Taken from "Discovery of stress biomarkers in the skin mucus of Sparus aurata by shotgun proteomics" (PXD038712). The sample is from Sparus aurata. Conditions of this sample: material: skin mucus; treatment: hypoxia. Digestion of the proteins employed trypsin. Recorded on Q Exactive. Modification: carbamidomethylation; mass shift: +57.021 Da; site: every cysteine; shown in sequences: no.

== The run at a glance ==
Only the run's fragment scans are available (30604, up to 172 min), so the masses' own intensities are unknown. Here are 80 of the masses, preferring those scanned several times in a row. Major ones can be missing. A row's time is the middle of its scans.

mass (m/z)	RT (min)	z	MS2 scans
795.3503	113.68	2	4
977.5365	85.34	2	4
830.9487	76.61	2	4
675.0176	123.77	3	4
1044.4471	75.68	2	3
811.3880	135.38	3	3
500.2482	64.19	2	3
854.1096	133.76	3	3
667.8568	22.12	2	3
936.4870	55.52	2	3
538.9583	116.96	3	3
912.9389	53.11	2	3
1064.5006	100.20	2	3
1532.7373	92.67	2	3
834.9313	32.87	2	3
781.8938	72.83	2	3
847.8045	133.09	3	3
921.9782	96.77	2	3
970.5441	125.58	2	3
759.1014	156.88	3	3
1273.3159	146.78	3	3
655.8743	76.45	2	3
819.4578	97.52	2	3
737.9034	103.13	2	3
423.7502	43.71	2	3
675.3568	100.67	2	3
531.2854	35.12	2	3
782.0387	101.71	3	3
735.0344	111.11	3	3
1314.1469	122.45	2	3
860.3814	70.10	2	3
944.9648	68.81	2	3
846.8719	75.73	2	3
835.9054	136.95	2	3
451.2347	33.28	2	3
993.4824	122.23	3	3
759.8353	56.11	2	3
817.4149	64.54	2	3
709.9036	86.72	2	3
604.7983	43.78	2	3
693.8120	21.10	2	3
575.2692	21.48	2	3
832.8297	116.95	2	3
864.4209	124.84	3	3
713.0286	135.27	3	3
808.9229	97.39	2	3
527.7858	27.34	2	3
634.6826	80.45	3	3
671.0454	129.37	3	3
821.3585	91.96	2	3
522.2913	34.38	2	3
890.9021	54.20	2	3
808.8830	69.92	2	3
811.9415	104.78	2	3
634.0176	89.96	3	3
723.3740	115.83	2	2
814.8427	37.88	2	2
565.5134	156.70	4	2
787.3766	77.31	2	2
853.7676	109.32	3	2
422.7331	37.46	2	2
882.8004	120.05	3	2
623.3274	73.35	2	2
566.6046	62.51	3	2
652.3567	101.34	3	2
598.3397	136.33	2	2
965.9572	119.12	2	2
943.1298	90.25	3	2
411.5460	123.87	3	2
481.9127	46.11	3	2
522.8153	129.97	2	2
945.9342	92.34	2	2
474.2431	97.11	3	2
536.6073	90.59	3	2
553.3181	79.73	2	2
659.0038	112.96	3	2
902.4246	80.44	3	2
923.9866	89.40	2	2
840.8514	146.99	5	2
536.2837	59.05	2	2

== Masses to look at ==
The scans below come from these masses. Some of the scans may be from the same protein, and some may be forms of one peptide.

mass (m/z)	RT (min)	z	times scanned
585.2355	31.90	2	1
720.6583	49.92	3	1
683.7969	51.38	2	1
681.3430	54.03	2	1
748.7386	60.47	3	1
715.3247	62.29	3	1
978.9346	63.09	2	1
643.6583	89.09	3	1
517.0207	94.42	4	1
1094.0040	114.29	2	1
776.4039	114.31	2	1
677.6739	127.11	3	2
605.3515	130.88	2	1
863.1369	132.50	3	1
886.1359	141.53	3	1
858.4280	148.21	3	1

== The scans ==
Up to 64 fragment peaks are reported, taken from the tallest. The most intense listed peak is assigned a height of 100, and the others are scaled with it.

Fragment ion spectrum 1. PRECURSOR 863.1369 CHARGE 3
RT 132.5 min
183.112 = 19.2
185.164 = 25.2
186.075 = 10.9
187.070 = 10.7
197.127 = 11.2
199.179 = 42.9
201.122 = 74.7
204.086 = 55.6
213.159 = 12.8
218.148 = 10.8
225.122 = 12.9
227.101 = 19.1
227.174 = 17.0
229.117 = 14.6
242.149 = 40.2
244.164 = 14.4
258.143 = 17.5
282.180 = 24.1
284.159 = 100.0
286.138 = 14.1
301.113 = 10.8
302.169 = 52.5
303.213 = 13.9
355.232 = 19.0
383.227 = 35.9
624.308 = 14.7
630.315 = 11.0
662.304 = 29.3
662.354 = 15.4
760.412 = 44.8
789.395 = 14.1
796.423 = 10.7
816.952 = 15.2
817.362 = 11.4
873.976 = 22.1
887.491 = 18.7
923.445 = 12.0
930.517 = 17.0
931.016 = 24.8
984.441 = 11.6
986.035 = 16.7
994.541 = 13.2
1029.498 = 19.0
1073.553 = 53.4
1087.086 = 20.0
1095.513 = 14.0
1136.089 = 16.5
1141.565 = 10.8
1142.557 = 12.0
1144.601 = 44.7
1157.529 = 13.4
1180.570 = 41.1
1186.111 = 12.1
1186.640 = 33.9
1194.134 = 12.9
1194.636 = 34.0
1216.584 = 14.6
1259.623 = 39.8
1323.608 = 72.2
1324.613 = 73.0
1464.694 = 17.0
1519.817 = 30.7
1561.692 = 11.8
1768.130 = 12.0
Matches:
* VTVN[+0.9840]GQQLNLPVHLGEGEVSVIQR	90%
Fragment assignments:
183.112 = 19.2 = b2-H2O
185.164 = 25.2 = ?
186.075 = 10.9 = ?
187.070 = 10.7 = ?
197.127 = 11.2 = ?
199.179 = 42.9 = ?
201.122 = 74.7 = b2
204.086 = 55.6 = ?
213.159 = 12.8 = ?
218.148 = 10.8 = ?
225.122 = 12.9 = ?
227.101 = 19.1 = ?
227.174 = 17.0 = ?
229.117 = 14.6 = ?
242.149 = 40.2 = ?
244.164 = 14.4 = ?
258.143 = 17.5 = ?
282.180 = 24.1 = b3-H2O
284.159 = 100.0 = ?
286.138 = 14.1 = internal GEV
301.113 = 10.8 = internal N[+0.9840]GQ
302.169 = 52.5 = ?
303.213 = 13.9 = ?
355.232 = 19.0 = ?
383.227 = 35.9 = ?
624.308 = 14.7 = ?
630.315 = 11.0 = ?
662.304 = 29.3 = ?
662.354 = 15.4 = y12++
760.412 = 44.8 = y14++
789.395 = 14.1 = ?
796.423 = 10.7 = y22+++
816.952 = 15.2 = y15++
817.362 = 11.4 = ?
873.976 = 22.1 = y16++
887.491 = 18.7 = y8
923.445 = 12.0 = ?
930.517 = 17.0 = y17++
931.016 = 24.8 = y17++ 13C
984.441 = 11.6 = ?
986.035 = 16.7 = y18-NH3++
994.541 = 13.2 = y18++
1029.498 = 19.0 = ?
1073.553 = 53.4 = y10
1087.086 = 20.0 = y20++
1095.513 = 14.0 = ?
1136.089 = 16.5 = y21-NH3++
1141.565 = 10.8 = ?
1142.557 = 12.0 = ?
1144.601 = 44.7 = y21++
1157.529 = 13.4 = ?
1180.570 = 41.1 = ?
1186.111 = 12.1 = ?
1186.640 = 33.9 = y11
1194.134 = 12.9 = y22++
1194.636 = 34.0 = y22++ 13C
1216.584 = 14.6 = ?
1259.623 = 39.8 = ?
1323.608 = 72.2 = ?
1324.613 = 73.0 = ?
1464.694 = 17.0 = ?
1519.817 = 30.7 = y14
1561.692 = 11.8 = ?
1768.130 = 12.0 = ?

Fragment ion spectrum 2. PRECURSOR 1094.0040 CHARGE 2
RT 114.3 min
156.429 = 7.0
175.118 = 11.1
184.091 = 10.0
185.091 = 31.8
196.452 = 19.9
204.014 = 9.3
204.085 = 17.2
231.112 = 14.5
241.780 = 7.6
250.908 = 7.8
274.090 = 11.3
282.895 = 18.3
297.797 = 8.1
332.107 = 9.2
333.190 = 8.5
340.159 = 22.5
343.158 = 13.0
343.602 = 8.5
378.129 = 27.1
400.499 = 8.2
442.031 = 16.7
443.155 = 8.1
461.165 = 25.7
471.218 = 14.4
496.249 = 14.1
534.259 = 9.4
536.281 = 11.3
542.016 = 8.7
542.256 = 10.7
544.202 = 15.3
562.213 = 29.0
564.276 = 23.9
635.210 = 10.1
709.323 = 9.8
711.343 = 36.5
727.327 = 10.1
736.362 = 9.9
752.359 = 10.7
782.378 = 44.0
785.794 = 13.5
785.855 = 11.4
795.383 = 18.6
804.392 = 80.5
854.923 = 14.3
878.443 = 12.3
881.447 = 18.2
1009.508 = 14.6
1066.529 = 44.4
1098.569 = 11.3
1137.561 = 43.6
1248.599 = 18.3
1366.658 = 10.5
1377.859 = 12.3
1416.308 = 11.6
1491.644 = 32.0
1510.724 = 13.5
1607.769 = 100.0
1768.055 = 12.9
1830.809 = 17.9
Matches:
* DDFTTPSGTQAGGAVAFGSSWK	99%
Fragment assignments:
156.429 = 7.0 = ?
175.118 = 11.1 = ?
184.091 = 10.0 = ?
185.091 = 31.8 = internal PS
196.452 = 19.9 = ?
204.014 = 9.3 = ?
204.085 = 17.2 = ?
231.112 = 14.5 = ?
241.780 = 7.6 = ?
250.908 = 7.8 = ?
274.090 = 11.3 = ?
282.895 = 18.3 = ?
297.797 = 8.1 = ?
332.107 = 9.2 = ?
333.190 = 8.5 = y2
340.159 = 22.5 = ?
343.158 = 13.0 = internal TPSG
343.602 = 8.5 = ?
378.129 = 27.1 = b3
400.499 = 8.2 = ?
442.031 = 16.7 = ?
443.155 = 8.1 = ?
461.165 = 25.7 = b4-H2O
471.218 = 14.4 = internal PSGTQ
496.249 = 14.1 = ?
534.259 = 9.4 = ?
536.281 = 11.3 = ?
542.016 = 8.7 = ?
542.256 = 10.7 = internal PSGTQA
544.202 = 15.3 = ?
562.213 = 29.0 = b5-H2O
564.276 = 23.9 = y5
635.210 = 10.1 = ?
709.323 = 9.8 = ?
711.343 = 36.5 = y6
727.327 = 10.1 = ?
736.362 = 9.9 = ?
752.359 = 10.7 = ?
782.378 = 44.0 = y7
785.794 = 13.5 = ?
785.855 = 11.4 = ?
795.383 = 18.6 = y17-H2O++
804.392 = 80.5 = y17++
854.923 = 14.3 = y18++
878.443 = 12.3 = ?
881.447 = 18.2 = y8
1009.508 = 14.6 = y10
1066.529 = 44.4 = y11
1098.569 = 11.3 = ?
1137.561 = 43.6 = y12
1248.599 = 18.3 = y13-NH3
1366.658 = 10.5 = y14
1377.859 = 12.3 = ?
1416.308 = 11.6 = ?
1491.644 = 32.0 = ?
1510.724 = 13.5 = y16
1607.769 = 100.0 = y17
1768.055 = 12.9 = ?
1830.809 = 17.9 = ?

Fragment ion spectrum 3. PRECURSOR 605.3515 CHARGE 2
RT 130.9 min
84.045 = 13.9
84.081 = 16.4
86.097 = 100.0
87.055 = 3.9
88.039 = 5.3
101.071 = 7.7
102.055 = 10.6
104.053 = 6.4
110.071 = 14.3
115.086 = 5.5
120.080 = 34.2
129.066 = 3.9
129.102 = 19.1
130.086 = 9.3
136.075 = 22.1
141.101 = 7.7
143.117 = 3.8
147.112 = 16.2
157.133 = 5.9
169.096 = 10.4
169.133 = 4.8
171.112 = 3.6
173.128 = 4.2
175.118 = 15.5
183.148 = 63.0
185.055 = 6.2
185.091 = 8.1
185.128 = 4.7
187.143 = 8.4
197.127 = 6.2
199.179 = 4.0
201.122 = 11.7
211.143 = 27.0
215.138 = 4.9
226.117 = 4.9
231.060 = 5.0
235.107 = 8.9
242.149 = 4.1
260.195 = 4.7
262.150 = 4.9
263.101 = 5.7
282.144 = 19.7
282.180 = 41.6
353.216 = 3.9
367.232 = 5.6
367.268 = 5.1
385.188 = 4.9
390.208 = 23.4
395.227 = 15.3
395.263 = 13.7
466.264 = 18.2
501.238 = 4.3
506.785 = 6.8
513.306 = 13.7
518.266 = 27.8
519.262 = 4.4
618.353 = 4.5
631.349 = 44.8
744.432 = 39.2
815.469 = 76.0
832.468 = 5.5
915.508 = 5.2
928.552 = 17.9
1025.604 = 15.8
Matches:
* [+42.0106]-AAPIALIQGASR	99%
Fragment assignments:
84.045 = 13.9 = Q-NH3 immonium
84.081 = 16.4 = ?
86.097 = 100.0 = L/I immonium
87.055 = 3.9 = ?
88.039 = 5.3 = ?
101.071 = 7.7 = Q immonium
102.055 = 10.6 = ?
104.053 = 6.4 = ?
110.071 = 14.3 = ?
115.086 = 5.5 = ?
120.080 = 34.2 = ?
129.066 = 3.9 = internal GA
129.102 = 19.1 = ?
130.086 = 9.3 = ?
136.075 = 22.1 = ?
141.101 = 7.7 = internal AP-CO
143.117 = 3.8 = ?
147.112 = 16.2 = ?
157.133 = 5.9 = internal IA-CO
169.096 = 10.4 = internal AP
169.133 = 4.8 = ?
171.112 = 3.6 = ?
173.128 = 4.2 = ?
175.118 = 15.5 = y1
183.148 = 63.0 = internal PI-CO
185.055 = 6.2 = ?
185.091 = 8.1 = b2
185.128 = 4.7 = internal IA
187.143 = 8.4 = ?
197.127 = 6.2 = ?
199.179 = 4.0 = ?
201.122 = 11.7 = ?
211.143 = 27.0 = internal PI
215.138 = 4.9 = ?
226.117 = 4.9 = ?
231.060 = 5.0 = ?
235.107 = 8.9 = ?
242.149 = 4.1 = internal IQ
260.195 = 4.7 = ?
262.150 = 4.9 = y2
263.101 = 5.7 = ?
282.144 = 19.7 = b3
282.180 = 41.6 = internal API
353.216 = 3.9 = internal APIA
367.232 = 5.6 = a4
367.268 = 5.1 = ?
385.188 = 4.9 = ?
390.208 = 23.4 = y4
395.227 = 15.3 = b4
395.263 = 13.7 = internal PIAL
466.264 = 18.2 = b5
501.238 = 4.3 = y5-NH3
506.785 = 6.8 = ?
513.306 = 13.7 = y10++
518.266 = 27.8 = y5
519.262 = 4.4 = ?
618.353 = 4.5 = ?
631.349 = 44.8 = y6
744.432 = 39.2 = y7
815.469 = 76.0 = y8
832.468 = 5.5 = ?
915.508 = 5.2 = ?
928.552 = 17.9 = y9
1025.604 = 15.8 = y10

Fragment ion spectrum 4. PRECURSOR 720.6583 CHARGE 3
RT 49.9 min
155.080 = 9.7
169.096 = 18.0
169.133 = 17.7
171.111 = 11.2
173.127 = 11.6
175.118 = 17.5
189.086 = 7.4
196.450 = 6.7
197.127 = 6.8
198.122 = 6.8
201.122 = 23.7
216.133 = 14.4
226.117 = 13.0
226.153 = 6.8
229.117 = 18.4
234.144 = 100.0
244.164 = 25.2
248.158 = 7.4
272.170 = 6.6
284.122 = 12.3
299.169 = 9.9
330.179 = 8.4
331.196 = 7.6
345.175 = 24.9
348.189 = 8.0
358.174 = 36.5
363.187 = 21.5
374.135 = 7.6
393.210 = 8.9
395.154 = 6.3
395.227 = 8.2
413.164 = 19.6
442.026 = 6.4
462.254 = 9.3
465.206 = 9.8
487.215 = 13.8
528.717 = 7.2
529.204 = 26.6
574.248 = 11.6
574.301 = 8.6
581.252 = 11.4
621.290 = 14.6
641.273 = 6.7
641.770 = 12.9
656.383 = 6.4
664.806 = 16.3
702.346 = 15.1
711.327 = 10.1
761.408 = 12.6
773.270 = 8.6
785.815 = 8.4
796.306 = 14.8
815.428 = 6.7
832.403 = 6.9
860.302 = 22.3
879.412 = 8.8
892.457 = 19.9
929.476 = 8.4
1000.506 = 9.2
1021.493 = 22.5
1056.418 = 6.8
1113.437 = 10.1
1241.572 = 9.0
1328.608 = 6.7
Matches:
* VAQPADEPAPAGPVSDEPM[+15.9949]EH	90%
Fragment assignments:
155.080 = 9.7 = ?
169.096 = 18.0 = ?
169.133 = 17.7 = ?
171.111 = 11.2 = b2
173.127 = 11.6 = ?
175.118 = 17.5 = ?
189.086 = 7.4 = ?
196.450 = 6.7 = ?
197.127 = 6.8 = ?
198.122 = 6.8 = ?
201.122 = 23.7 = ?
216.133 = 14.4 = ?
226.117 = 13.0 = ?
226.153 = 6.8 = ?
229.117 = 18.4 = ?
234.144 = 100.0 = ?
244.164 = 25.2 = ?
248.158 = 7.4 = ?
272.170 = 6.6 = ?
284.122 = 12.3 = ?
299.169 = 9.9 = b3
330.179 = 8.4 = ?
331.196 = 7.6 = ?
345.175 = 24.9 = ?
348.189 = 8.0 = ?
358.174 = 36.5 = ?
363.187 = 21.5 = ?
374.135 = 7.6 = ?
393.210 = 8.9 = ?
395.154 = 6.3 = ?
395.227 = 8.2 = ?
413.164 = 19.6 = ?
442.026 = 6.4 = ?
462.254 = 9.3 = ?
465.206 = 9.8 = y4-CH4SO
487.215 = 13.8 = ?
528.717 = 7.2 = y9++
529.204 = 26.6 = y4
574.248 = 11.6 = ?
574.301 = 8.6 = ?
581.252 = 11.4 = ?
621.290 = 14.6 = ?
641.273 = 6.7 = y12++
641.770 = 12.9 = ?
656.383 = 6.4 = ?
664.806 = 16.3 = ?
702.346 = 15.1 = ?
711.327 = 10.1 = b7
761.408 = 12.6 = ?
773.270 = 8.6 = y6
785.815 = 8.4 = ?
796.306 = 14.8 = y7-CH4SO
815.428 = 6.7 = ?
832.403 = 6.9 = ?
860.302 = 22.3 = y7
879.412 = 8.8 = b9
892.457 = 19.9 = ?
929.476 = 8.4 = ?
1000.506 = 9.2 = ?
1021.493 = 22.5 = ?
1056.418 = 6.8 = y9
1113.437 = 10.1 = y10
1241.572 = 9.0 = ?
1328.608 = 6.7 = ?

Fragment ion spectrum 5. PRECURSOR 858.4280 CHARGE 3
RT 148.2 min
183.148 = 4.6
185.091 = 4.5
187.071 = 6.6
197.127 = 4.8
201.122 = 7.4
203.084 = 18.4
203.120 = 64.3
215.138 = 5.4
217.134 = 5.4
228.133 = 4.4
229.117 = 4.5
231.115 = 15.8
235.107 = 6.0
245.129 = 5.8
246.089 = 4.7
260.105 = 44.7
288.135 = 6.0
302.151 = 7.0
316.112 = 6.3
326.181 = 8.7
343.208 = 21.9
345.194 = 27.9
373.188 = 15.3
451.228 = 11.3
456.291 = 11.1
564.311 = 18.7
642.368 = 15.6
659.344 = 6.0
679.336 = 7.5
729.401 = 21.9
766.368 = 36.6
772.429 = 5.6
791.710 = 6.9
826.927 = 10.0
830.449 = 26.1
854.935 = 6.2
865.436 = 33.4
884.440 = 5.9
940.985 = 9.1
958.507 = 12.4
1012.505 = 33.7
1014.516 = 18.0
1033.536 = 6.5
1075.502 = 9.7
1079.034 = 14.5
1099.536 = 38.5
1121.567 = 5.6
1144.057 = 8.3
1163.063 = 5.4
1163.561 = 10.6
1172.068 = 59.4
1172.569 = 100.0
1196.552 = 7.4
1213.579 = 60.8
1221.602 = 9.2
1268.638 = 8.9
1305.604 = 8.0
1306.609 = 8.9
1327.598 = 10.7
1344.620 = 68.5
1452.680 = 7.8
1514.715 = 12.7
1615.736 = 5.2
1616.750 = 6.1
Matches:
* MVGEEFLDRLDFYQTSWLPAR	90%
Fragment assignments:
183.148 = 4.6 = ?
185.091 = 4.5 = ?
187.071 = 6.6 = internal GE
197.127 = 4.8 = ?
201.122 = 7.4 = internal LD-CO
203.084 = 18.4 = ?
203.120 = 64.3 = a2
215.138 = 5.4 = ?
217.134 = 5.4 = ?
228.133 = 4.4 = ?
229.117 = 4.5 = internal LD
231.115 = 15.8 = b2
235.107 = 6.0 = ?
245.129 = 5.8 = ?
246.089 = 4.7 = ?
260.105 = 44.7 = ?
288.135 = 6.0 = b3
302.151 = 7.0 = ?
316.112 = 6.3 = internal GEE
326.181 = 8.7 = y3-NH3
343.208 = 21.9 = y3
345.194 = 27.9 = ?
373.188 = 15.3 = ?
451.228 = 11.3 = ?
456.291 = 11.1 = y4
564.311 = 18.7 = ?
642.368 = 15.6 = y5
659.344 = 6.0 = ?
679.336 = 7.5 = ?
729.401 = 21.9 = y6
766.368 = 36.6 = ?
772.429 = 5.6 = ?
791.710 = 6.9 = ?
826.927 = 10.0 = y13++
830.449 = 26.1 = y7
854.935 = 6.2 = ?
865.436 = 33.4 = ?
884.440 = 5.9 = y14++
940.985 = 9.1 = y15++
958.507 = 12.4 = y8
1012.505 = 33.7 = ?
1014.516 = 18.0 = y16++
1033.536 = 6.5 = ?
1075.502 = 9.7 = ?
1079.034 = 14.5 = y17++
1099.536 = 38.5 = ?
1121.567 = 5.6 = y9
1144.057 = 8.3 = ?
1163.063 = 5.4 = y19-H2O++
1163.561 = 10.6 = y19-NH3++
1172.068 = 59.4 = y19++
1172.569 = 100.0 = b10-H2O
1196.552 = 7.4 = ?
1213.579 = 60.8 = ?
1221.602 = 9.2 = y20++
1268.638 = 8.9 = y10
1305.604 = 8.0 = b11
1306.609 = 8.9 = b11 13C
1327.598 = 10.7 = ?
1344.620 = 68.5 = ?
1452.680 = 7.8 = b12
1514.715 = 12.7 = ?
1615.736 = 5.2 = b13
1616.750 = 6.1 = b13 13C
Probable co-eluting peptide: AMGIMNSFVSDIFER, 2+, precursor 858.90. Ions: b2 203.08, b3 260.11, b4 373.19, y3 451.23, y4 564.31, y5 679.34, y6 766.37, y7 865.44, y8 1012.51, y9 1099.54, y10 1213.58, y11 1344.62, y13 1514.72

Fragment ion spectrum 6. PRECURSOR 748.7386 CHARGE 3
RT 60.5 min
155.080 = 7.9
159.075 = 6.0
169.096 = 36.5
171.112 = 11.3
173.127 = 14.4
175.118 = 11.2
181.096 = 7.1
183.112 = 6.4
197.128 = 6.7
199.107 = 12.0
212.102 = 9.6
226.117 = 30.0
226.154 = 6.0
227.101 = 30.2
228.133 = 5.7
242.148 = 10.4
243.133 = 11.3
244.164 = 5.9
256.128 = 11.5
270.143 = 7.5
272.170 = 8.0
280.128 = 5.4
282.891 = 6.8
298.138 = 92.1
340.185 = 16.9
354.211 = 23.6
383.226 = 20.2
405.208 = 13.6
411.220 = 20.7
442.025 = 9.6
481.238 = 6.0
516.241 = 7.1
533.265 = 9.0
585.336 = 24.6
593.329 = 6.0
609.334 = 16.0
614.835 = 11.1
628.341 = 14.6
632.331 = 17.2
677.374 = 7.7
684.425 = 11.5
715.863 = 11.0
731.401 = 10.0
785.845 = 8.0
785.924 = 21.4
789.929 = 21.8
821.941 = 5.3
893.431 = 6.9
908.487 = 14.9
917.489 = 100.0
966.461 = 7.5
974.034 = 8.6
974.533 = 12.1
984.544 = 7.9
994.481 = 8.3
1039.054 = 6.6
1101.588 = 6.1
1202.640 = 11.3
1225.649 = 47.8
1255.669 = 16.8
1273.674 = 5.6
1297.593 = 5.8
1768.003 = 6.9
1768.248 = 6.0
Matches:
* APELPGTPQKPGSGPVVVQGSNK	99%
Fragment assignments:
155.080 = 7.9 = internal PG
159.075 = 6.0 = internal GT
169.096 = 36.5 = b2
171.112 = 11.3 = ?
173.127 = 14.4 = ?
175.118 = 11.2 = ?
181.096 = 7.1 = internal TP-H2O
183.112 = 6.4 = ?
197.128 = 6.7 = internal PV
199.107 = 12.0 = internal TP
212.102 = 9.6 = ?
226.117 = 30.0 = internal PQ
226.154 = 6.0 = internal KP
227.101 = 30.2 = internal PE
228.133 = 5.7 = ?
242.148 = 10.4 = ?
243.133 = 11.3 = internal EL
244.164 = 5.9 = ?
256.128 = 11.5 = internal PGT
270.143 = 7.5 = a3
272.170 = 8.0 = ?
280.128 = 5.4 = b3-H2O
282.891 = 6.8 = ?
298.138 = 92.1 = b3
340.185 = 16.9 = internal PEL
354.211 = 23.6 = internal PQK
383.226 = 20.2 = a4
405.208 = 13.6 = y4
411.220 = 20.7 = b4
442.025 = 9.6 = ?
481.238 = 6.0 = internal PGTPQ
516.241 = 7.1 = y5-NH3
533.265 = 9.0 = y5
585.336 = 24.6 = ?
593.329 = 6.0 = ?
609.334 = 16.0 = internal PGTPQK
614.835 = 11.1 = ?
628.341 = 14.6 = ?
632.331 = 17.2 = y6
677.374 = 7.7 = y14++
684.425 = 11.5 = ?
715.863 = 11.0 = ?
731.401 = 10.0 = y7
785.845 = 8.0 = ?
785.924 = 21.4 = ?
789.929 = 21.8 = y16++
821.941 = 5.3 = ?
893.431 = 6.9 = ?
908.487 = 14.9 = y19-H2O++
917.489 = 100.0 = y19++
966.461 = 7.5 = ?
974.034 = 8.6 = y20++
974.533 = 12.1 = y20++ 13C
984.544 = 7.9 = y10
994.481 = 8.3 = ?
1039.054 = 6.6 = ?
1101.588 = 6.1 = ?
1202.640 = 11.3 = ?
1225.649 = 47.8 = y13
1255.669 = 16.8 = ?
1273.674 = 5.6 = ?
1297.593 = 5.8 = ?
1768.003 = 6.9 = ?
1768.248 = 6.0 = ?
Probable co-eluting peptide: AVGTADSAPTVATESTAKPPPFK, 3+, precursor 748.39. Ions: b2 171.11, b3 228.13, y5 585.34, y10 1101.59, y11 1202.64, y12 1273.67

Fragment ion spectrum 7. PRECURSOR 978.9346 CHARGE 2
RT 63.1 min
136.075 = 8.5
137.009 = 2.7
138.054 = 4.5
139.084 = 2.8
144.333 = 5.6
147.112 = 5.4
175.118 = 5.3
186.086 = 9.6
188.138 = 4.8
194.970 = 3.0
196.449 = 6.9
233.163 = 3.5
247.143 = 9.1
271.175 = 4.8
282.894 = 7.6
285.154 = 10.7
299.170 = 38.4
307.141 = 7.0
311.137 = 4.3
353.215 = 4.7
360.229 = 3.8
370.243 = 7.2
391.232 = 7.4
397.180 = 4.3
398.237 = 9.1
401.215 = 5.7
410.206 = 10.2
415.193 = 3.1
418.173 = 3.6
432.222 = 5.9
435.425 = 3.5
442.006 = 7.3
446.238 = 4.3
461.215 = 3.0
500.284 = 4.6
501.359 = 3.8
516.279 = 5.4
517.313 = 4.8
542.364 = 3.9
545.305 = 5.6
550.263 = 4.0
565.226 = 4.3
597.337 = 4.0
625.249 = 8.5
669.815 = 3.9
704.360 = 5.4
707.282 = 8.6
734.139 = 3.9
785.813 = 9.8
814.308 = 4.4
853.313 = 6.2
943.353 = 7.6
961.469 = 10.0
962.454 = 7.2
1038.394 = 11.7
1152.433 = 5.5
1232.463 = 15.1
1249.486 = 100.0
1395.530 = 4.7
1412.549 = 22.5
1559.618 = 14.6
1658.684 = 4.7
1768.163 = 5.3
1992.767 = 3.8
Matches:
* IGQVFYPNGQCQEECK	99%
Fragment assignments:
136.075 = 8.5 = Y immonium
137.009 = 2.7 = ?
138.054 = 4.5 = ?
139.084 = 2.8 = ?
144.333 = 5.6 = ?
147.112 = 5.4 = y1
175.118 = 5.3 = ?
186.086 = 9.6 = internal GQ
188.138 = 4.8 = ?
194.970 = 3.0 = ?
196.449 = 6.9 = ?
233.163 = 3.5 = ?
247.143 = 9.1 = internal VF
271.175 = 4.8 = a3
282.894 = 7.6 = ?
285.154 = 10.7 = internal GQV
299.170 = 38.4 = b3
307.141 = 7.0 = y2
311.137 = 4.3 = internal FY
353.215 = 4.7 = ?
360.229 = 3.8 = ?
370.243 = 7.2 = a4
391.232 = 7.4 = ?
397.180 = 4.3 = internal PNGQ
398.237 = 9.1 = b4
401.215 = 5.7 = ?
410.206 = 10.2 = internal VFY
415.193 = 3.1 = ?
418.173 = 3.6 = y3-H2O
432.222 = 5.9 = internal GQVF
435.425 = 3.5 = ?
442.006 = 7.3 = ?
446.238 = 4.3 = ?
461.215 = 3.0 = ?
500.284 = 4.6 = ?
501.359 = 3.8 = ?
516.279 = 5.4 = ?
517.313 = 4.8 = a5
542.364 = 3.9 = ?
545.305 = 5.6 = b5
550.263 = 4.0 = ?
565.226 = 4.3 = y4
597.337 = 4.0 = ?
625.249 = 8.5 = y10++
669.815 = 3.9 = ?
704.360 = 5.4 = ?
707.282 = 8.6 = ?
734.139 = 3.9 = ?
785.813 = 9.8 = ?
814.308 = 4.4 = ?
853.313 = 6.2 = y6
943.353 = 7.6 = ?
961.469 = 10.0 = ?
962.454 = 7.2 = ?
1038.394 = 11.7 = y8
1152.433 = 5.5 = y9
1232.463 = 15.1 = y10-NH3
1249.486 = 100.0 = y10
1395.530 = 4.7 = y11-NH3
1412.549 = 22.5 = y11
1559.618 = 14.6 = y12
1658.684 = 4.7 = y13
1768.163 = 5.3 = ?
1992.767 = 3.8 = ?

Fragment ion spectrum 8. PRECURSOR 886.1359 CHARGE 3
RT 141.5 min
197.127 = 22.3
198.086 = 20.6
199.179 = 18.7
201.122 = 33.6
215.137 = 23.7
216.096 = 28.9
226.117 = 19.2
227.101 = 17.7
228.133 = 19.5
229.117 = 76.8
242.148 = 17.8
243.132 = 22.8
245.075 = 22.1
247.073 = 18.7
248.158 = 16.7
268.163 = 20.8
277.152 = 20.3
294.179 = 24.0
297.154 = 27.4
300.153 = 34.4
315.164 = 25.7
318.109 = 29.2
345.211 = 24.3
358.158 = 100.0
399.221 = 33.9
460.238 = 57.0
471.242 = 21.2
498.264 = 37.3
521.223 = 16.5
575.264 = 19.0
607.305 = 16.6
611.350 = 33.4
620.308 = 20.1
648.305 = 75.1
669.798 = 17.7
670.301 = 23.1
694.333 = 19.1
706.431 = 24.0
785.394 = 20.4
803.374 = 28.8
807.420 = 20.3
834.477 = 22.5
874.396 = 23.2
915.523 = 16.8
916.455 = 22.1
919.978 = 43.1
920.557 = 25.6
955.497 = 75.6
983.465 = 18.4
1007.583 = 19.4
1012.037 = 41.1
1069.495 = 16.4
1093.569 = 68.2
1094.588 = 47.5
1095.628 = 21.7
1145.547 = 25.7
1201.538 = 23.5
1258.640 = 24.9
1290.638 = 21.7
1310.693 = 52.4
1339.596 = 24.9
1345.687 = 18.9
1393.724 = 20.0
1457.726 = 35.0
Matches:
* LDEIYIAGLVSHSDLDDRAIEALK	90%
Fragment assignments:
197.127 = 22.3 = ?
198.086 = 20.6 = ?
199.179 = 18.7 = ?
201.122 = 33.6 = a2
215.137 = 23.7 = ?
216.096 = 28.9 = ?
226.117 = 19.2 = ?
227.101 = 17.7 = ?
228.133 = 19.5 = ?
229.117 = 76.8 = b2
242.148 = 17.8 = internal IAG
243.132 = 22.8 = ?
245.075 = 22.1 = ?
247.073 = 18.7 = ?
248.158 = 16.7 = ?
268.163 = 20.8 = ?
277.152 = 20.3 = ?
294.179 = 24.0 = ?
297.154 = 27.4 = ?
300.153 = 34.4 = ?
315.164 = 25.7 = ?
318.109 = 29.2 = ?
345.211 = 24.3 = ?
358.158 = 100.0 = b3
399.221 = 33.9 = ?
460.238 = 57.0 = ?
471.242 = 21.2 = b4
498.264 = 37.3 = ?
521.223 = 16.5 = internal DEIY
575.264 = 19.0 = ?
607.305 = 16.6 = ?
611.350 = 33.4 = ?
620.308 = 20.1 = ?
648.305 = 75.1 = ?
669.798 = 17.7 = ?
670.301 = 23.1 = ?
694.333 = 19.1 = ?
706.431 = 24.0 = ?
785.394 = 20.4 = y14++
803.374 = 28.8 = ?
807.420 = 20.3 = ?
834.477 = 22.5 = ?
874.396 = 23.2 = ?
915.523 = 16.8 = y8
916.455 = 22.1 = ?
919.978 = 43.1 = y17++
920.557 = 25.6 = ?
955.497 = 75.6 = y18++
983.465 = 18.4 = ?
1007.583 = 19.4 = ?
1012.037 = 41.1 = y19++
1069.495 = 16.4 = ?
1093.569 = 68.2 = y20++
1094.588 = 47.5 = ?
1095.628 = 21.7 = ?
1145.547 = 25.7 = ?
1201.538 = 23.5 = ?
1258.640 = 24.9 = ?
1290.638 = 21.7 = ?
1310.693 = 52.4 = ?
1339.596 = 24.9 = ?
1345.687 = 18.9 = y12
1393.724 = 20.0 = ?
1457.726 = 35.0 = ?

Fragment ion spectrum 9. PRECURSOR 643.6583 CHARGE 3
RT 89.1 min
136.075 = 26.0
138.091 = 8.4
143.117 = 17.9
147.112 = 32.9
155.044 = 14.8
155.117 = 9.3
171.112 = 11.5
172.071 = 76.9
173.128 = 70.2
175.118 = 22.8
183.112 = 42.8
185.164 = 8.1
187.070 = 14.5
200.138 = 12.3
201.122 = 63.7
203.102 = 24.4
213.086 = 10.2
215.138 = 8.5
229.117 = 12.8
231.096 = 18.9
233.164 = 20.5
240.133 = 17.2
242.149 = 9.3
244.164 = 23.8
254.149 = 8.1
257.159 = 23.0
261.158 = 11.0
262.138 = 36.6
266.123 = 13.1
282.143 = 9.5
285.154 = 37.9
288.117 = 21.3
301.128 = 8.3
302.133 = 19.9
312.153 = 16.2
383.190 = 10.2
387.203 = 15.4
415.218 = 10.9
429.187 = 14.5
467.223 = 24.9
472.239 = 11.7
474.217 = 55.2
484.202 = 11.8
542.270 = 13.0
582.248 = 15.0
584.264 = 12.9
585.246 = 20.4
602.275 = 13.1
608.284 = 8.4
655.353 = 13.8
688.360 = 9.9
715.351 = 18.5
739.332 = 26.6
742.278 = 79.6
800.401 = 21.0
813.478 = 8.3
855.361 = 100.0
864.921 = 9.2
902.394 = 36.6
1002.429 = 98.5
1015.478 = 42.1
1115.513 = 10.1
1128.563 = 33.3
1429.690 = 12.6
Matches:
* VTEGLSDVILYHQPDDK	99%
Fragment assignments:
136.075 = 26.0 = Y immonium
138.091 = 8.4 = ?
143.117 = 17.9 = ?
147.112 = 32.9 = y1
155.044 = 14.8 = ?
155.117 = 9.3 = ?
171.112 = 11.5 = ?
172.071 = 76.9 = ?
173.128 = 70.2 = a2
175.118 = 22.8 = ?
183.112 = 42.8 = b2-H2O
185.164 = 8.1 = ?
187.070 = 14.5 = ?
200.138 = 12.3 = ?
201.122 = 63.7 = b2
203.102 = 24.4 = ?
213.086 = 10.2 = ?
215.138 = 8.5 = ?
229.117 = 12.8 = ?
231.096 = 18.9 = ?
233.164 = 20.5 = ?
240.133 = 17.2 = ?
242.149 = 9.3 = ?
244.164 = 23.8 = ?
254.149 = 8.1 = ?
257.159 = 23.0 = ?
261.158 = 11.0 = ?
262.138 = 36.6 = y2
266.123 = 13.1 = ?
282.143 = 9.5 = ?
285.154 = 37.9 = ?
288.117 = 21.3 = internal TEG
301.128 = 8.3 = ?
302.133 = 19.9 = internal SDV
312.153 = 16.2 = b3-H2O
383.190 = 10.2 = ?
387.203 = 15.4 = ?
415.218 = 10.9 = internal LSDV
429.187 = 14.5 = internal YHQ
467.223 = 24.9 = ?
472.239 = 11.7 = ?
474.217 = 55.2 = y4
484.202 = 11.8 = ?
542.270 = 13.0 = internal LYHQ
582.248 = 15.0 = ?
584.264 = 12.9 = y5-H2O
585.246 = 20.4 = y5-NH3
602.275 = 13.1 = y5
608.284 = 8.4 = ?
655.353 = 13.8 = ?
688.360 = 9.9 = ?
715.351 = 18.5 = y12++
739.332 = 26.6 = y6
742.278 = 79.6 = ?
800.401 = 21.0 = y14++
813.478 = 8.3 = ?
855.361 = 100.0 = ?
864.921 = 9.2 = y15++
902.394 = 36.6 = y7
1002.429 = 98.5 = ?
1015.478 = 42.1 = y8
1115.513 = 10.1 = ?
1128.563 = 33.3 = y9
1429.690 = 12.6 = y12
Probable co-eluting peptide: GNIFLCDYER, 2+, precursor 643.80. Ions: b2 172.07, y1 175.12, b3 285.15, y3 467.22, y4 582.25, y5 742.28, y6 855.36, y7 1002.43, y8 1115.51

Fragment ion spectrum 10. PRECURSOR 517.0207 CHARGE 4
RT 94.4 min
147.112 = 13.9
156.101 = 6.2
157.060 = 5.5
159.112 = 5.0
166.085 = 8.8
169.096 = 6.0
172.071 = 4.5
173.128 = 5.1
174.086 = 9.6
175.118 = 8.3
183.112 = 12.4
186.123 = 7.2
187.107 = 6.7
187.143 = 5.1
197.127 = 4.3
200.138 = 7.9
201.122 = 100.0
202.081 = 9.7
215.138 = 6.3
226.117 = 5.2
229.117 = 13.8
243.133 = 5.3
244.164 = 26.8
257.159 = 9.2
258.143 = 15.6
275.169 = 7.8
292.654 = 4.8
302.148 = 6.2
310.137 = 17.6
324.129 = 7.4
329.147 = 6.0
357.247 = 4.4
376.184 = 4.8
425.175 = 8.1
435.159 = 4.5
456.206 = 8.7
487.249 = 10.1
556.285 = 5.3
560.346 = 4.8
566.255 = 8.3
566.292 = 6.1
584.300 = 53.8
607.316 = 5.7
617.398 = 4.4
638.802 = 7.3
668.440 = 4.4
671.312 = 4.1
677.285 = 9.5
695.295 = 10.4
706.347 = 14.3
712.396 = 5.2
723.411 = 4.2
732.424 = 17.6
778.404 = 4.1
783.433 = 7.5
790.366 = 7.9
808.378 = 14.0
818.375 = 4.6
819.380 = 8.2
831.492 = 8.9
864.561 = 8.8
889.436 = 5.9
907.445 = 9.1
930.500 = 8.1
Matches:
* DLEGEHIEIVFAKPPDQK	90%
Fragment assignments:
147.112 = 13.9 = y1
156.101 = 6.2 = ?
157.060 = 5.5 = ?
159.112 = 5.0 = ?
166.085 = 8.8 = ?
169.096 = 6.0 = ?
172.071 = 4.5 = ?
173.128 = 5.1 = ?
174.086 = 9.6 = ?
175.118 = 8.3 = ?
183.112 = 12.4 = ?
186.123 = 7.2 = ?
187.107 = 6.7 = ?
187.143 = 5.1 = ?
197.127 = 4.3 = ?
200.138 = 7.9 = ?
201.122 = 100.0 = a2
202.081 = 9.7 = ?
215.138 = 6.3 = ?
226.117 = 5.2 = ?
229.117 = 13.8 = b2
243.133 = 5.3 = ?
244.164 = 26.8 = ?
257.159 = 9.2 = y2-H2O
258.143 = 15.6 = y2-NH3
275.169 = 7.8 = y2
292.654 = 4.8 = y5++
302.148 = 6.2 = ?
310.137 = 17.6 = internal PPD
324.129 = 7.4 = internal GEH
329.147 = 6.0 = ?
357.247 = 4.4 = ?
376.184 = 4.8 = ?
425.175 = 8.1 = ?
435.159 = 4.5 = ?
456.206 = 8.7 = ?
487.249 = 10.1 = y4
556.285 = 5.3 = ?
560.346 = 4.8 = ?
566.255 = 8.3 = ?
566.292 = 6.1 = y5-H2O
584.300 = 53.8 = y5
607.316 = 5.7 = ?
617.398 = 4.4 = ?
638.802 = 7.3 = ?
668.440 = 4.4 = ?
671.312 = 4.1 = ?
677.285 = 9.5 = ?
695.295 = 10.4 = ?
706.347 = 14.3 = ?
712.396 = 5.2 = y6
723.411 = 4.2 = ?
732.424 = 17.6 = ?
778.404 = 4.1 = ?
783.433 = 7.5 = y7
790.366 = 7.9 = ?
808.378 = 14.0 = ?
818.375 = 4.6 = ?
819.380 = 8.2 = ?
831.492 = 8.9 = ?
864.561 = 8.8 = ?
889.436 = 5.9 = ?
907.445 = 9.1 = ?
930.500 = 8.1 = y8

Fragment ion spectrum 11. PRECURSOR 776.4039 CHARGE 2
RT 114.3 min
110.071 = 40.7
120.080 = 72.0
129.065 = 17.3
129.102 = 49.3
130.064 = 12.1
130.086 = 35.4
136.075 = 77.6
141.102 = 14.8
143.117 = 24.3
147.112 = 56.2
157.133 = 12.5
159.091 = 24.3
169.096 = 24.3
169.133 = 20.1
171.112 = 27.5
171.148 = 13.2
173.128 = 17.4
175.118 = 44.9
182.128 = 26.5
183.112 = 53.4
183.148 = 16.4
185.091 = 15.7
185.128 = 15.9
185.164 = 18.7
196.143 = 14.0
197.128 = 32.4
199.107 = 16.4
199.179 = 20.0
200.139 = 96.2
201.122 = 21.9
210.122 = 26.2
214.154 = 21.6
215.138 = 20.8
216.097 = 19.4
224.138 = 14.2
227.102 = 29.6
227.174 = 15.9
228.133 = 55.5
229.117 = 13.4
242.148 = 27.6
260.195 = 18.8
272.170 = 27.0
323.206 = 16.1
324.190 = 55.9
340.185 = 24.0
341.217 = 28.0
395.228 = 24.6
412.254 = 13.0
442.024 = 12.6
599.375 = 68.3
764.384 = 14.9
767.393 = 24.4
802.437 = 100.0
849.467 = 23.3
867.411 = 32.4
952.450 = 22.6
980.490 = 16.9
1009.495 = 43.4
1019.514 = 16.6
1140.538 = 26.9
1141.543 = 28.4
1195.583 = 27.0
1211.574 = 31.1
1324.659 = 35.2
Matches:
* QVLAMCSYPELLK	90%
Fragment assignments:
110.071 = 40.7 = ?
120.080 = 72.0 = ?
129.065 = 17.3 = ?
129.102 = 49.3 = y1-H2O
130.064 = 12.1 = ?
130.086 = 35.4 = y1-NH3
136.075 = 77.6 = Y immonium
141.102 = 14.8 = ?
143.117 = 24.3 = ?
147.112 = 56.2 = y1
157.133 = 12.5 = ?
159.091 = 24.3 = ?
169.096 = 24.3 = ?
169.133 = 20.1 = ?
171.112 = 27.5 = ?
171.148 = 13.2 = ?
173.128 = 17.4 = ?
175.118 = 44.9 = ?
182.128 = 26.5 = ?
183.112 = 53.4 = ?
183.148 = 16.4 = ?
185.091 = 15.7 = ?
185.128 = 15.9 = ?
185.164 = 18.7 = ?
196.143 = 14.0 = ?
197.128 = 32.4 = ?
199.107 = 16.4 = ?
199.179 = 20.0 = ?
200.139 = 96.2 = a2
201.122 = 21.9 = ?
210.122 = 26.2 = b2-H2O
214.154 = 21.6 = ?
215.138 = 20.8 = ?
216.097 = 19.4 = ?
224.138 = 14.2 = ?
227.102 = 29.6 = ?
227.174 = 15.9 = ?
228.133 = 55.5 = b2
229.117 = 13.4 = ?
242.148 = 27.6 = ?
260.195 = 18.8 = y2
272.170 = 27.0 = ?
323.206 = 16.1 = b3-H2O
324.190 = 55.9 = b3-NH3
340.185 = 24.0 = internal PEL
341.217 = 28.0 = b3
395.228 = 24.6 = b4-NH3
412.254 = 13.0 = b4
442.024 = 12.6 = ?
599.375 = 68.3 = y5
764.384 = 14.9 = ?
767.393 = 24.4 = parent-H2O++
802.437 = 100.0 = ?
849.467 = 23.3 = y7
867.411 = 32.4 = ?
952.450 = 22.6 = ?
980.490 = 16.9 = ?
1009.495 = 43.4 = y8
1019.514 = 16.6 = ?
1140.538 = 26.9 = y9
1141.543 = 28.4 = y9 13C
1195.583 = 27.0 = ?
1211.574 = 31.1 = y10
1324.659 = 35.2 = y11

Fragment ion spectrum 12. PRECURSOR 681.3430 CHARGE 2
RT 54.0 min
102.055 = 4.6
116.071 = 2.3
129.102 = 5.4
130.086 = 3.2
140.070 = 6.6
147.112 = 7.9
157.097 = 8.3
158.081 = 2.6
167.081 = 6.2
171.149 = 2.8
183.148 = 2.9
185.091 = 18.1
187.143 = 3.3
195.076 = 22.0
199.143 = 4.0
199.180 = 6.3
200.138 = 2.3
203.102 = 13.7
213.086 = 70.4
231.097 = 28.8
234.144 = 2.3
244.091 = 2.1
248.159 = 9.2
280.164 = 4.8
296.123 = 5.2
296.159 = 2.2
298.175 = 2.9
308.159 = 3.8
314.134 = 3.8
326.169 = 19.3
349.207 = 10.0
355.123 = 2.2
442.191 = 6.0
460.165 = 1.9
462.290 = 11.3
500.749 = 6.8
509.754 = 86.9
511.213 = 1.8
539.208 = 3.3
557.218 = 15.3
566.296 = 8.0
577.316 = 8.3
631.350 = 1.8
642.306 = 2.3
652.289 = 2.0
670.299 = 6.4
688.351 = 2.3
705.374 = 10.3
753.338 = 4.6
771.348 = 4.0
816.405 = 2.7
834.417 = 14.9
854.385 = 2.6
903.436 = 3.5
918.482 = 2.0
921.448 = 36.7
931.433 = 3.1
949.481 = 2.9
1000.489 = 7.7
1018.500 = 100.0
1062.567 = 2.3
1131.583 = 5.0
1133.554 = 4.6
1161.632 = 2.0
Matches:
* ETLPSEQDLTTK	99%
Fragment assignments:
102.055 = 4.6 = a1
116.071 = 2.3 = ?
129.102 = 5.4 = y1-H2O
130.086 = 3.2 = y1-NH3
140.070 = 6.6 = ?
147.112 = 7.9 = y1
157.097 = 8.3 = internal PS-CO
158.081 = 2.6 = ?
167.081 = 6.2 = internal PS-H2O
171.149 = 2.8 = ?
183.148 = 2.9 = ?
185.091 = 18.1 = internal PS
187.143 = 3.3 = ?
195.076 = 22.0 = ?
199.143 = 4.0 = ?
199.180 = 6.3 = ?
200.138 = 2.3 = ?
203.102 = 13.7 = a2
213.086 = 70.4 = b2-H2O
231.097 = 28.8 = b2
234.144 = 2.3 = ?
244.091 = 2.1 = internal QD
248.159 = 9.2 = y2
280.164 = 4.8 = internal LPS-H2O
296.123 = 5.2 = internal PSE-H2O
296.159 = 2.2 = ?
298.175 = 2.9 = internal LPS
308.159 = 3.8 = ?
314.134 = 3.8 = internal PSE
326.169 = 19.3 = b3-H2O
349.207 = 10.0 = y3
355.123 = 2.2 = ?
442.191 = 6.0 = internal PSEQ
460.165 = 1.9 = internal SEQD
462.290 = 11.3 = y4
500.749 = 6.8 = y9-H2O++
509.754 = 86.9 = y9++
511.213 = 1.8 = ?
539.208 = 3.3 = ?
557.218 = 15.3 = internal PSEQD
566.296 = 8.0 = y10++
577.316 = 8.3 = y5
631.350 = 1.8 = ?
642.306 = 2.3 = ?
652.289 = 2.0 = ?
670.299 = 6.4 = internal PSEQDL
688.351 = 2.3 = y6-NH3
705.374 = 10.3 = y6
753.338 = 4.6 = ?
771.348 = 4.0 = ?
816.405 = 2.7 = y7-H2O
834.417 = 14.9 = y7
854.385 = 2.6 = ?
903.436 = 3.5 = y8-H2O
918.482 = 2.0 = ?
921.448 = 36.7 = y8
931.433 = 3.1 = ?
949.481 = 2.9 = ?
1000.489 = 7.7 = y9-H2O
1018.500 = 100.0 = y9
1062.567 = 2.3 = ?
1131.583 = 5.0 = y10
1133.554 = 4.6 = ?
1161.632 = 2.0 = ?

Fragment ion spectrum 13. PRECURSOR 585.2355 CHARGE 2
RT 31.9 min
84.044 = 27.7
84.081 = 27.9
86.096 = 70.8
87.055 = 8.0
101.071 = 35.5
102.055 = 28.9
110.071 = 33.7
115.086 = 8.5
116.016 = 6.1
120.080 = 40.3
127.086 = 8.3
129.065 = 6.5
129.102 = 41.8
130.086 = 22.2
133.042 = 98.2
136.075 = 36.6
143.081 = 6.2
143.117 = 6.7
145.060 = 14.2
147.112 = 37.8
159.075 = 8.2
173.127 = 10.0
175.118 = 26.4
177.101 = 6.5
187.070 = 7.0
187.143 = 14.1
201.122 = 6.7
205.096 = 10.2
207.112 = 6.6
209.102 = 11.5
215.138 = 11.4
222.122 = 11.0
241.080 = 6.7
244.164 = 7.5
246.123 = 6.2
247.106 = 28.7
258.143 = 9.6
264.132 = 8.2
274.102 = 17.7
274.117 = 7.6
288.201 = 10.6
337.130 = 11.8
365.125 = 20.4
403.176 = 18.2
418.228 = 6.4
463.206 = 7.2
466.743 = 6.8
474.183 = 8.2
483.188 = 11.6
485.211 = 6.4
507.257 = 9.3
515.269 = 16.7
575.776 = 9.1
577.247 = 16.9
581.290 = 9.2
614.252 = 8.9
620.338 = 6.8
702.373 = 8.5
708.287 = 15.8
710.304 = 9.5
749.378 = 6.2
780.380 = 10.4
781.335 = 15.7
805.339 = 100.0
Matches:
* FGCPMNCQR	99%
Fragment assignments:
84.044 = 27.7 = Q-NH3 immonium
84.081 = 27.9 = ?
86.096 = 70.8 = ?
87.055 = 8.0 = N immonium
101.071 = 35.5 = Q immonium
102.055 = 28.9 = ?
110.071 = 33.7 = ?
115.086 = 8.5 = ?
116.016 = 6.1 = ?
120.080 = 40.3 = F immonium
127.086 = 8.3 = ?
129.065 = 6.5 = ?
129.102 = 41.8 = ?
130.086 = 22.2 = ?
133.042 = 98.2 = C(cam) immonium
136.075 = 36.6 = ?
143.081 = 6.2 = ?
143.117 = 6.7 = ?
145.060 = 14.2 = ?
147.112 = 37.8 = ?
159.075 = 8.2 = ?
173.127 = 10.0 = ?
175.118 = 26.4 = y1
177.101 = 6.5 = a2
187.070 = 7.0 = ?
187.143 = 14.1 = ?
201.122 = 6.7 = ?
205.096 = 10.2 = b2
207.112 = 6.6 = ?
209.102 = 11.5 = ?
215.138 = 11.4 = ?
222.122 = 11.0 = ?
241.080 = 6.7 = ?
244.164 = 7.5 = ?
246.123 = 6.2 = ?
247.106 = 28.7 = ?
258.143 = 9.6 = ?
264.132 = 8.2 = ?
274.102 = 17.7 = ?
274.117 = 7.6 = ?
288.201 = 10.6 = ?
337.130 = 11.8 = a3
365.125 = 20.4 = b3
403.176 = 18.2 = y6++
418.228 = 6.4 = ?
463.206 = 7.2 = y3
466.743 = 6.8 = ?
474.183 = 8.2 = ?
483.188 = 11.6 = y7++
485.211 = 6.4 = ?
507.257 = 9.3 = ?
515.269 = 16.7 = ?
575.776 = 9.1 = ?
577.247 = 16.9 = y4
581.290 = 9.2 = ?
614.252 = 8.9 = ?
620.338 = 6.8 = ?
702.373 = 8.5 = ?
708.287 = 15.8 = y5
710.304 = 9.5 = ?
749.378 = 6.2 = ?
780.380 = 10.4 = ?
781.335 = 15.7 = ?
805.339 = 100.0 = y6
Probable co-eluting peptide: HAEFESNCAQYAAEK, 3+, precursor 585.59. Ions: y1 147.11, b2 209.10, y4 418.23, b4 485.21, y5 581.29, b5 614.25, y7 780.38

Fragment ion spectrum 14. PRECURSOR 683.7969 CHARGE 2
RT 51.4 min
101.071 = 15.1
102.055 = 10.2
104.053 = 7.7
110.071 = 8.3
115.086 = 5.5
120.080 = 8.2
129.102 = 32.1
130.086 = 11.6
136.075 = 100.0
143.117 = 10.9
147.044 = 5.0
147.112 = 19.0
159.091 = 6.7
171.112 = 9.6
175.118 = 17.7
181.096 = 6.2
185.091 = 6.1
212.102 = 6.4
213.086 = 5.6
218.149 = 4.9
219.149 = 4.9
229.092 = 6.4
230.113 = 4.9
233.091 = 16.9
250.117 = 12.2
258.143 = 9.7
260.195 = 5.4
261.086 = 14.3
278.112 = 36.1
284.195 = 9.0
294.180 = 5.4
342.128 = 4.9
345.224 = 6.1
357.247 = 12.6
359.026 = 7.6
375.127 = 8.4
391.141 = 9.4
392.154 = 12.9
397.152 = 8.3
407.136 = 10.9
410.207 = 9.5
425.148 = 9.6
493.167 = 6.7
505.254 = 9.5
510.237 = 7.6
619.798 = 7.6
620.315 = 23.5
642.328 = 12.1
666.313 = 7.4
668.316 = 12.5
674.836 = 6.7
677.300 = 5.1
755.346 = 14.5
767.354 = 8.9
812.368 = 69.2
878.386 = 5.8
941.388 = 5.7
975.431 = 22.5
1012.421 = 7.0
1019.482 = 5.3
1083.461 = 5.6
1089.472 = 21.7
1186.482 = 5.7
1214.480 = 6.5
Matches:
* YNNYGSYCGLR	99%
Fragment assignments:
101.071 = 15.1 = ?
102.055 = 10.2 = ?
104.053 = 7.7 = ?
110.071 = 8.3 = ?
115.086 = 5.5 = ?
120.080 = 8.2 = ?
129.102 = 32.1 = ?
130.086 = 11.6 = ?
136.075 = 100.0 = Y immonium
143.117 = 10.9 = internal GL-CO
147.044 = 5.0 = ?
147.112 = 19.0 = ?
159.091 = 6.7 = ?
171.112 = 9.6 = internal GL
175.118 = 17.7 = y1
181.096 = 6.2 = ?
185.091 = 6.1 = ?
212.102 = 6.4 = ?
213.086 = 5.6 = ?
218.149 = 4.9 = ?
219.149 = 4.9 = ?
229.092 = 6.4 = internal NN
230.113 = 4.9 = ?
233.091 = 16.9 = ?
250.117 = 12.2 = a2
258.143 = 9.7 = ?
260.195 = 5.4 = ?
261.086 = 14.3 = b2-NH3
278.112 = 36.1 = b2
284.195 = 9.0 = ?
294.180 = 5.4 = ?
342.128 = 4.9 = ?
345.224 = 6.1 = y3
357.247 = 12.6 = ?
359.026 = 7.6 = ?
375.127 = 8.4 = b3-NH3
391.141 = 9.4 = ?
392.154 = 12.9 = b3
397.152 = 8.3 = ?
407.136 = 10.9 = ?
410.207 = 9.5 = ?
425.148 = 9.6 = ?
493.167 = 6.7 = ?
505.254 = 9.5 = y4
510.237 = 7.6 = ?
619.798 = 7.6 = ?
620.315 = 23.5 = ?
642.328 = 12.1 = ?
666.313 = 7.4 = ?
668.316 = 12.5 = y5
674.836 = 6.7 = ?
677.300 = 5.1 = ?
755.346 = 14.5 = y6
767.354 = 8.9 = ?
812.368 = 69.2 = y7
878.386 = 5.8 = ?
941.388 = 5.7 = ?
975.431 = 22.5 = y8
1012.421 = 7.0 = ?
1019.482 = 5.3 = ?
1083.461 = 5.6 = ?
1089.472 = 21.7 = y9
1186.482 = 5.7 = y10-NH3
1214.480 = 6.5 = ?

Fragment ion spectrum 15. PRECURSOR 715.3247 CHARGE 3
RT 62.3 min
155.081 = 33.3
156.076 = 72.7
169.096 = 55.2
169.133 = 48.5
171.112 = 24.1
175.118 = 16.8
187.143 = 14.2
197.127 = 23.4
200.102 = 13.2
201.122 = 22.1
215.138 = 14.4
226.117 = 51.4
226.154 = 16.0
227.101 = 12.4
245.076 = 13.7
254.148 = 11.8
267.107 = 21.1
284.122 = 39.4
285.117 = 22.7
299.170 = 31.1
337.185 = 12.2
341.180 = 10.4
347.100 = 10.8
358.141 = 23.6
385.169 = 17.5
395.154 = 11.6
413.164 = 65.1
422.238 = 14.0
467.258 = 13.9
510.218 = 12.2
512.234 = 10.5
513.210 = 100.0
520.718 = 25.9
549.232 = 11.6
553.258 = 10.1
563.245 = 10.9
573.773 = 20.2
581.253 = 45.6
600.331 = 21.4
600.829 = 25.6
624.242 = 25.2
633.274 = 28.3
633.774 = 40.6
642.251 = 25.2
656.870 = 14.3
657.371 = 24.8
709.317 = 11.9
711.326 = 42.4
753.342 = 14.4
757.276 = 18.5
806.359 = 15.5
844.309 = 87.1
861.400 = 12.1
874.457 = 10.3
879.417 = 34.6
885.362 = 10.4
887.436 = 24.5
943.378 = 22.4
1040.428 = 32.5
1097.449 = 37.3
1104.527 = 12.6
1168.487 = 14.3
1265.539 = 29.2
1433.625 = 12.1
Against scan 4, the neutral mass is about 16.00 Da lighter. Recurring here: scan 4's b2, b3, b7 and b9. Moved by the same mass, divided by the ion's charge: scan 4's y4 to 513.21, y6 to 757.28, y7 to 844.31, y9 to 1040.43, y9++ to 520.72.
Matches:
* VAQPADEPAPAGPVSDEPMEH	99%
Fragment assignments:
155.081 = 33.3 = internal GP
156.076 = 72.7 = y1
169.096 = 55.2 = internal PA
169.133 = 48.5 = internal PV-CO
171.112 = 24.1 = b2
175.118 = 16.8 = ?
187.143 = 14.2 = ?
197.127 = 23.4 = internal PV
200.102 = 13.2 = internal AQ
201.122 = 22.1 = ?
215.138 = 14.4 = ?
226.117 = 51.4 = internal QP
226.154 = 16.0 = ?
227.101 = 12.4 = internal EP
245.076 = 13.7 = internal DE
254.148 = 11.8 = internal GPV
267.107 = 21.1 = y2-H2O
284.122 = 39.4 = internal PAD
285.117 = 22.7 = y2
299.170 = 31.1 = b3
337.185 = 12.2 = internal PAPA
341.180 = 10.4 = internal GPVS
347.100 = 10.8 = ?
358.141 = 23.6 = internal EPM
385.169 = 17.5 = ?
395.154 = 11.6 = ?
413.164 = 65.1 = internal PADE
422.238 = 14.0 = internal PAGPV
467.258 = 13.9 = b5
510.218 = 12.2 = internal PADEP
512.234 = 10.5 = ?
513.210 = 100.0 = y4
520.718 = 25.9 = y9++
549.232 = 11.6 = y10++
553.258 = 10.1 = ?
563.245 = 10.9 = ?
573.773 = 20.2 = ?
581.253 = 45.6 = internal PADEPA
600.331 = 21.4 = ?
600.829 = 25.6 = ?
624.242 = 25.2 = y5-H2O
633.274 = 28.3 = y12++
633.774 = 40.6 = y12++ 13C
642.251 = 25.2 = y5
656.870 = 14.3 = ?
657.371 = 24.8 = ?
709.317 = 11.9 = parent-H2O+++
711.326 = 42.4 = b7
753.342 = 14.4 = ?
757.276 = 18.5 = y6
806.359 = 15.5 = ?
844.309 = 87.1 = y7
861.400 = 12.1 = b9-H2O
874.457 = 10.3 = ?
879.417 = 34.6 = b9
885.362 = 10.4 = ?
887.436 = 24.5 = ?
943.378 = 22.4 = y8
1040.428 = 32.5 = y9
1097.449 = 37.3 = y10
1104.527 = 12.6 = b12
1168.487 = 14.3 = y11
1265.539 = 29.2 = y12
1433.625 = 12.1 = y14

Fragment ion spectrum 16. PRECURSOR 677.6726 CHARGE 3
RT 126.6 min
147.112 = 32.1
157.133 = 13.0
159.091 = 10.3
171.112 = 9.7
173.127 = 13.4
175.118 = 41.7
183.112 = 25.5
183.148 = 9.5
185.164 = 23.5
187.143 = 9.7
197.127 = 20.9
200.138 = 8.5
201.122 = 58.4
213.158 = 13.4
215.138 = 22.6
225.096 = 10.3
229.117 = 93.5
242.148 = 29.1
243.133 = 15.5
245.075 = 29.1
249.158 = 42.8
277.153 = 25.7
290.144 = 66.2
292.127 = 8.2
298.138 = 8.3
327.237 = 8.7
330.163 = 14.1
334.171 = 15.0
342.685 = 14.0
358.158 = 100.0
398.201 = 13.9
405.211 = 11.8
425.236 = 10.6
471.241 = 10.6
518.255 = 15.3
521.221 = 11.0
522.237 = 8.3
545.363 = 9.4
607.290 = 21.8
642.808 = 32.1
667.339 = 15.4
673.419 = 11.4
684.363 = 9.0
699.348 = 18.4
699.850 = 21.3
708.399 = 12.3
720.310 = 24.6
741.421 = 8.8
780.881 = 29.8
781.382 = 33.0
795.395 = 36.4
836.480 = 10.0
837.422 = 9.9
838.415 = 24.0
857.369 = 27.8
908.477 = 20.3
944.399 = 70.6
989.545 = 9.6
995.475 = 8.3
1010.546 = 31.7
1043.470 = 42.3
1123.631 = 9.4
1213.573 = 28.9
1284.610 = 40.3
Against scan 8, this peptide measures about 625.39 Da lighter. The peaks in common include that scan's b2, b3 and b4. Moved by the same mass, divided by the ion's charge: scan 8's y12 to 720.31 (y6 here), y17++ to 607.29 (y11++ here), y18++ to 642.81 (y12++ here), y19++ to 699.35 (y13++ here), y20++ to 780.88 (y14++ here).
Matches:
* LDEIYIAGLVSHSDLDDR	99%
Fragment assignments:
147.112 = 32.1 = ?
157.133 = 13.0 = ?
159.091 = 10.3 = ?
171.112 = 9.7 = internal GL
173.127 = 13.4 = ?
175.118 = 41.7 = y1
183.112 = 25.5 = ?
183.148 = 9.5 = ?
185.164 = 23.5 = internal LV-CO
187.143 = 9.7 = ?
197.127 = 20.9 = ?
200.138 = 8.5 = ?
201.122 = 58.4 = a2
213.158 = 13.4 = internal LV
215.138 = 22.6 = internal EI-CO
225.096 = 10.3 = internal SH
229.117 = 93.5 = b2
242.148 = 29.1 = internal IAG
243.133 = 15.5 = internal EI
245.075 = 29.1 = internal DE
249.158 = 42.8 = internal IY-CO
277.153 = 25.7 = internal IY
290.144 = 66.2 = y2
292.127 = 8.2 = ?
298.138 = 8.3 = ?
327.237 = 8.7 = ?
330.163 = 14.1 = a3
334.171 = 15.0 = ?
342.685 = 14.0 = ?
358.158 = 100.0 = b3
398.201 = 13.9 = ?
405.211 = 11.8 = internal YIAG
425.236 = 10.6 = ?
471.241 = 10.6 = b4
518.255 = 15.3 = y4
521.221 = 11.0 = internal DEIY
522.237 = 8.3 = y9++
545.363 = 9.4 = ?
607.290 = 21.8 = y11++
642.808 = 32.1 = y12++
667.339 = 15.4 = ?
673.419 = 11.4 = ?
684.363 = 9.0 = ?
699.348 = 18.4 = y13++
699.850 = 21.3 = y13++ 13C
708.399 = 12.3 = ?
720.310 = 24.6 = y6
741.421 = 8.8 = ?
780.881 = 29.8 = y14++
781.382 = 33.0 = y14++ 13C
795.395 = 36.4 = ?
836.480 = 10.0 = ?
837.422 = 9.9 = y15++
838.415 = 24.0 = ?
857.369 = 27.8 = y7
908.477 = 20.3 = ?
944.399 = 70.6 = y8
989.545 = 9.6 = ?
995.475 = 8.3 = ?
1010.546 = 31.7 = ?
1043.470 = 42.3 = y9
1123.631 = 9.4 = ?
1213.573 = 28.9 = y11
1284.610 = 40.3 = y12

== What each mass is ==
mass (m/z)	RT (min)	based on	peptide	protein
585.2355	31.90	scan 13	FGCPMNCQR	FCGBP
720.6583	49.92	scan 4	VAQPADEPAPAGPVSDEPM[+15.9949]EH	PSMA1
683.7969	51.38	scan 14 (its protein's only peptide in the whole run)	YNNYGSYCGLR	Phospholipase A2 (A0A671U7E5) (rests on one peptide)
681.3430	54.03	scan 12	ETLPSEQDLTTK	PSMA1
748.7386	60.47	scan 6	APELPGTPQKPGSGPVVVQGSNK	AH domain-containing protein (A0A671TR84)
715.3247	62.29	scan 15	VAQPADEPAPAGPVSDEPMEH	PSMA1
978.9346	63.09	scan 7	IGQVFYPNGQCQEECK	FCGBP
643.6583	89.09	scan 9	VTEGLSDVILYHQPDDK	a variant or close relative of SYNCRIP
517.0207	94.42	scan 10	DLEGEHIEIVFAKPPDQK	SYNCRIP
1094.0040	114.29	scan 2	DDFTTPSGTQAGGAVAFGSSWK	FCGBP
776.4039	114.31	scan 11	QVLAMCSYPELLK	alanine transaminase (B6A7X7)
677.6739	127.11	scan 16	LDEIYIAGLVSHSDLDDR	SYNCRIP
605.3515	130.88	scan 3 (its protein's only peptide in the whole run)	[+42.0106]-AAPIALIQGASR	Zgc:65997 (A0A671WBH5) (rests on one peptide)
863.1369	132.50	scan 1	VTVN[+0.9840]GQQLNLPVHLGEGEVSVIQR	FCGBP
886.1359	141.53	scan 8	LDEIYIAGLVSHSDLDDRAIEALK	SYNCRIP
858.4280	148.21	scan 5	MVGEEFLDRLDFYQTSWLPAR	MYG1

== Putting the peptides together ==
- Scans 1, 2, 7 and 13: 4 peptides of Fc gamma binding protein (FCGBP, A0A671TVG4). These scans cover residues 575-596, 1144-1159, 1690-1713 and 1882-1890 of its 2948 residues.
- Scans 4, 12 and 15: 2 peptides of Proteasome subunit alpha type (PSMA1, A0A671YN64). These scans cover residues 201-212 and 248-268 of its 268 residues.
- Scans 8, 9, 10 and 16: 4 peptides of Synaptotagmin binding, cytoplasmic RNA interacting protein, like (SYNCRIP, A0A671YXQ6) or of its close relatives.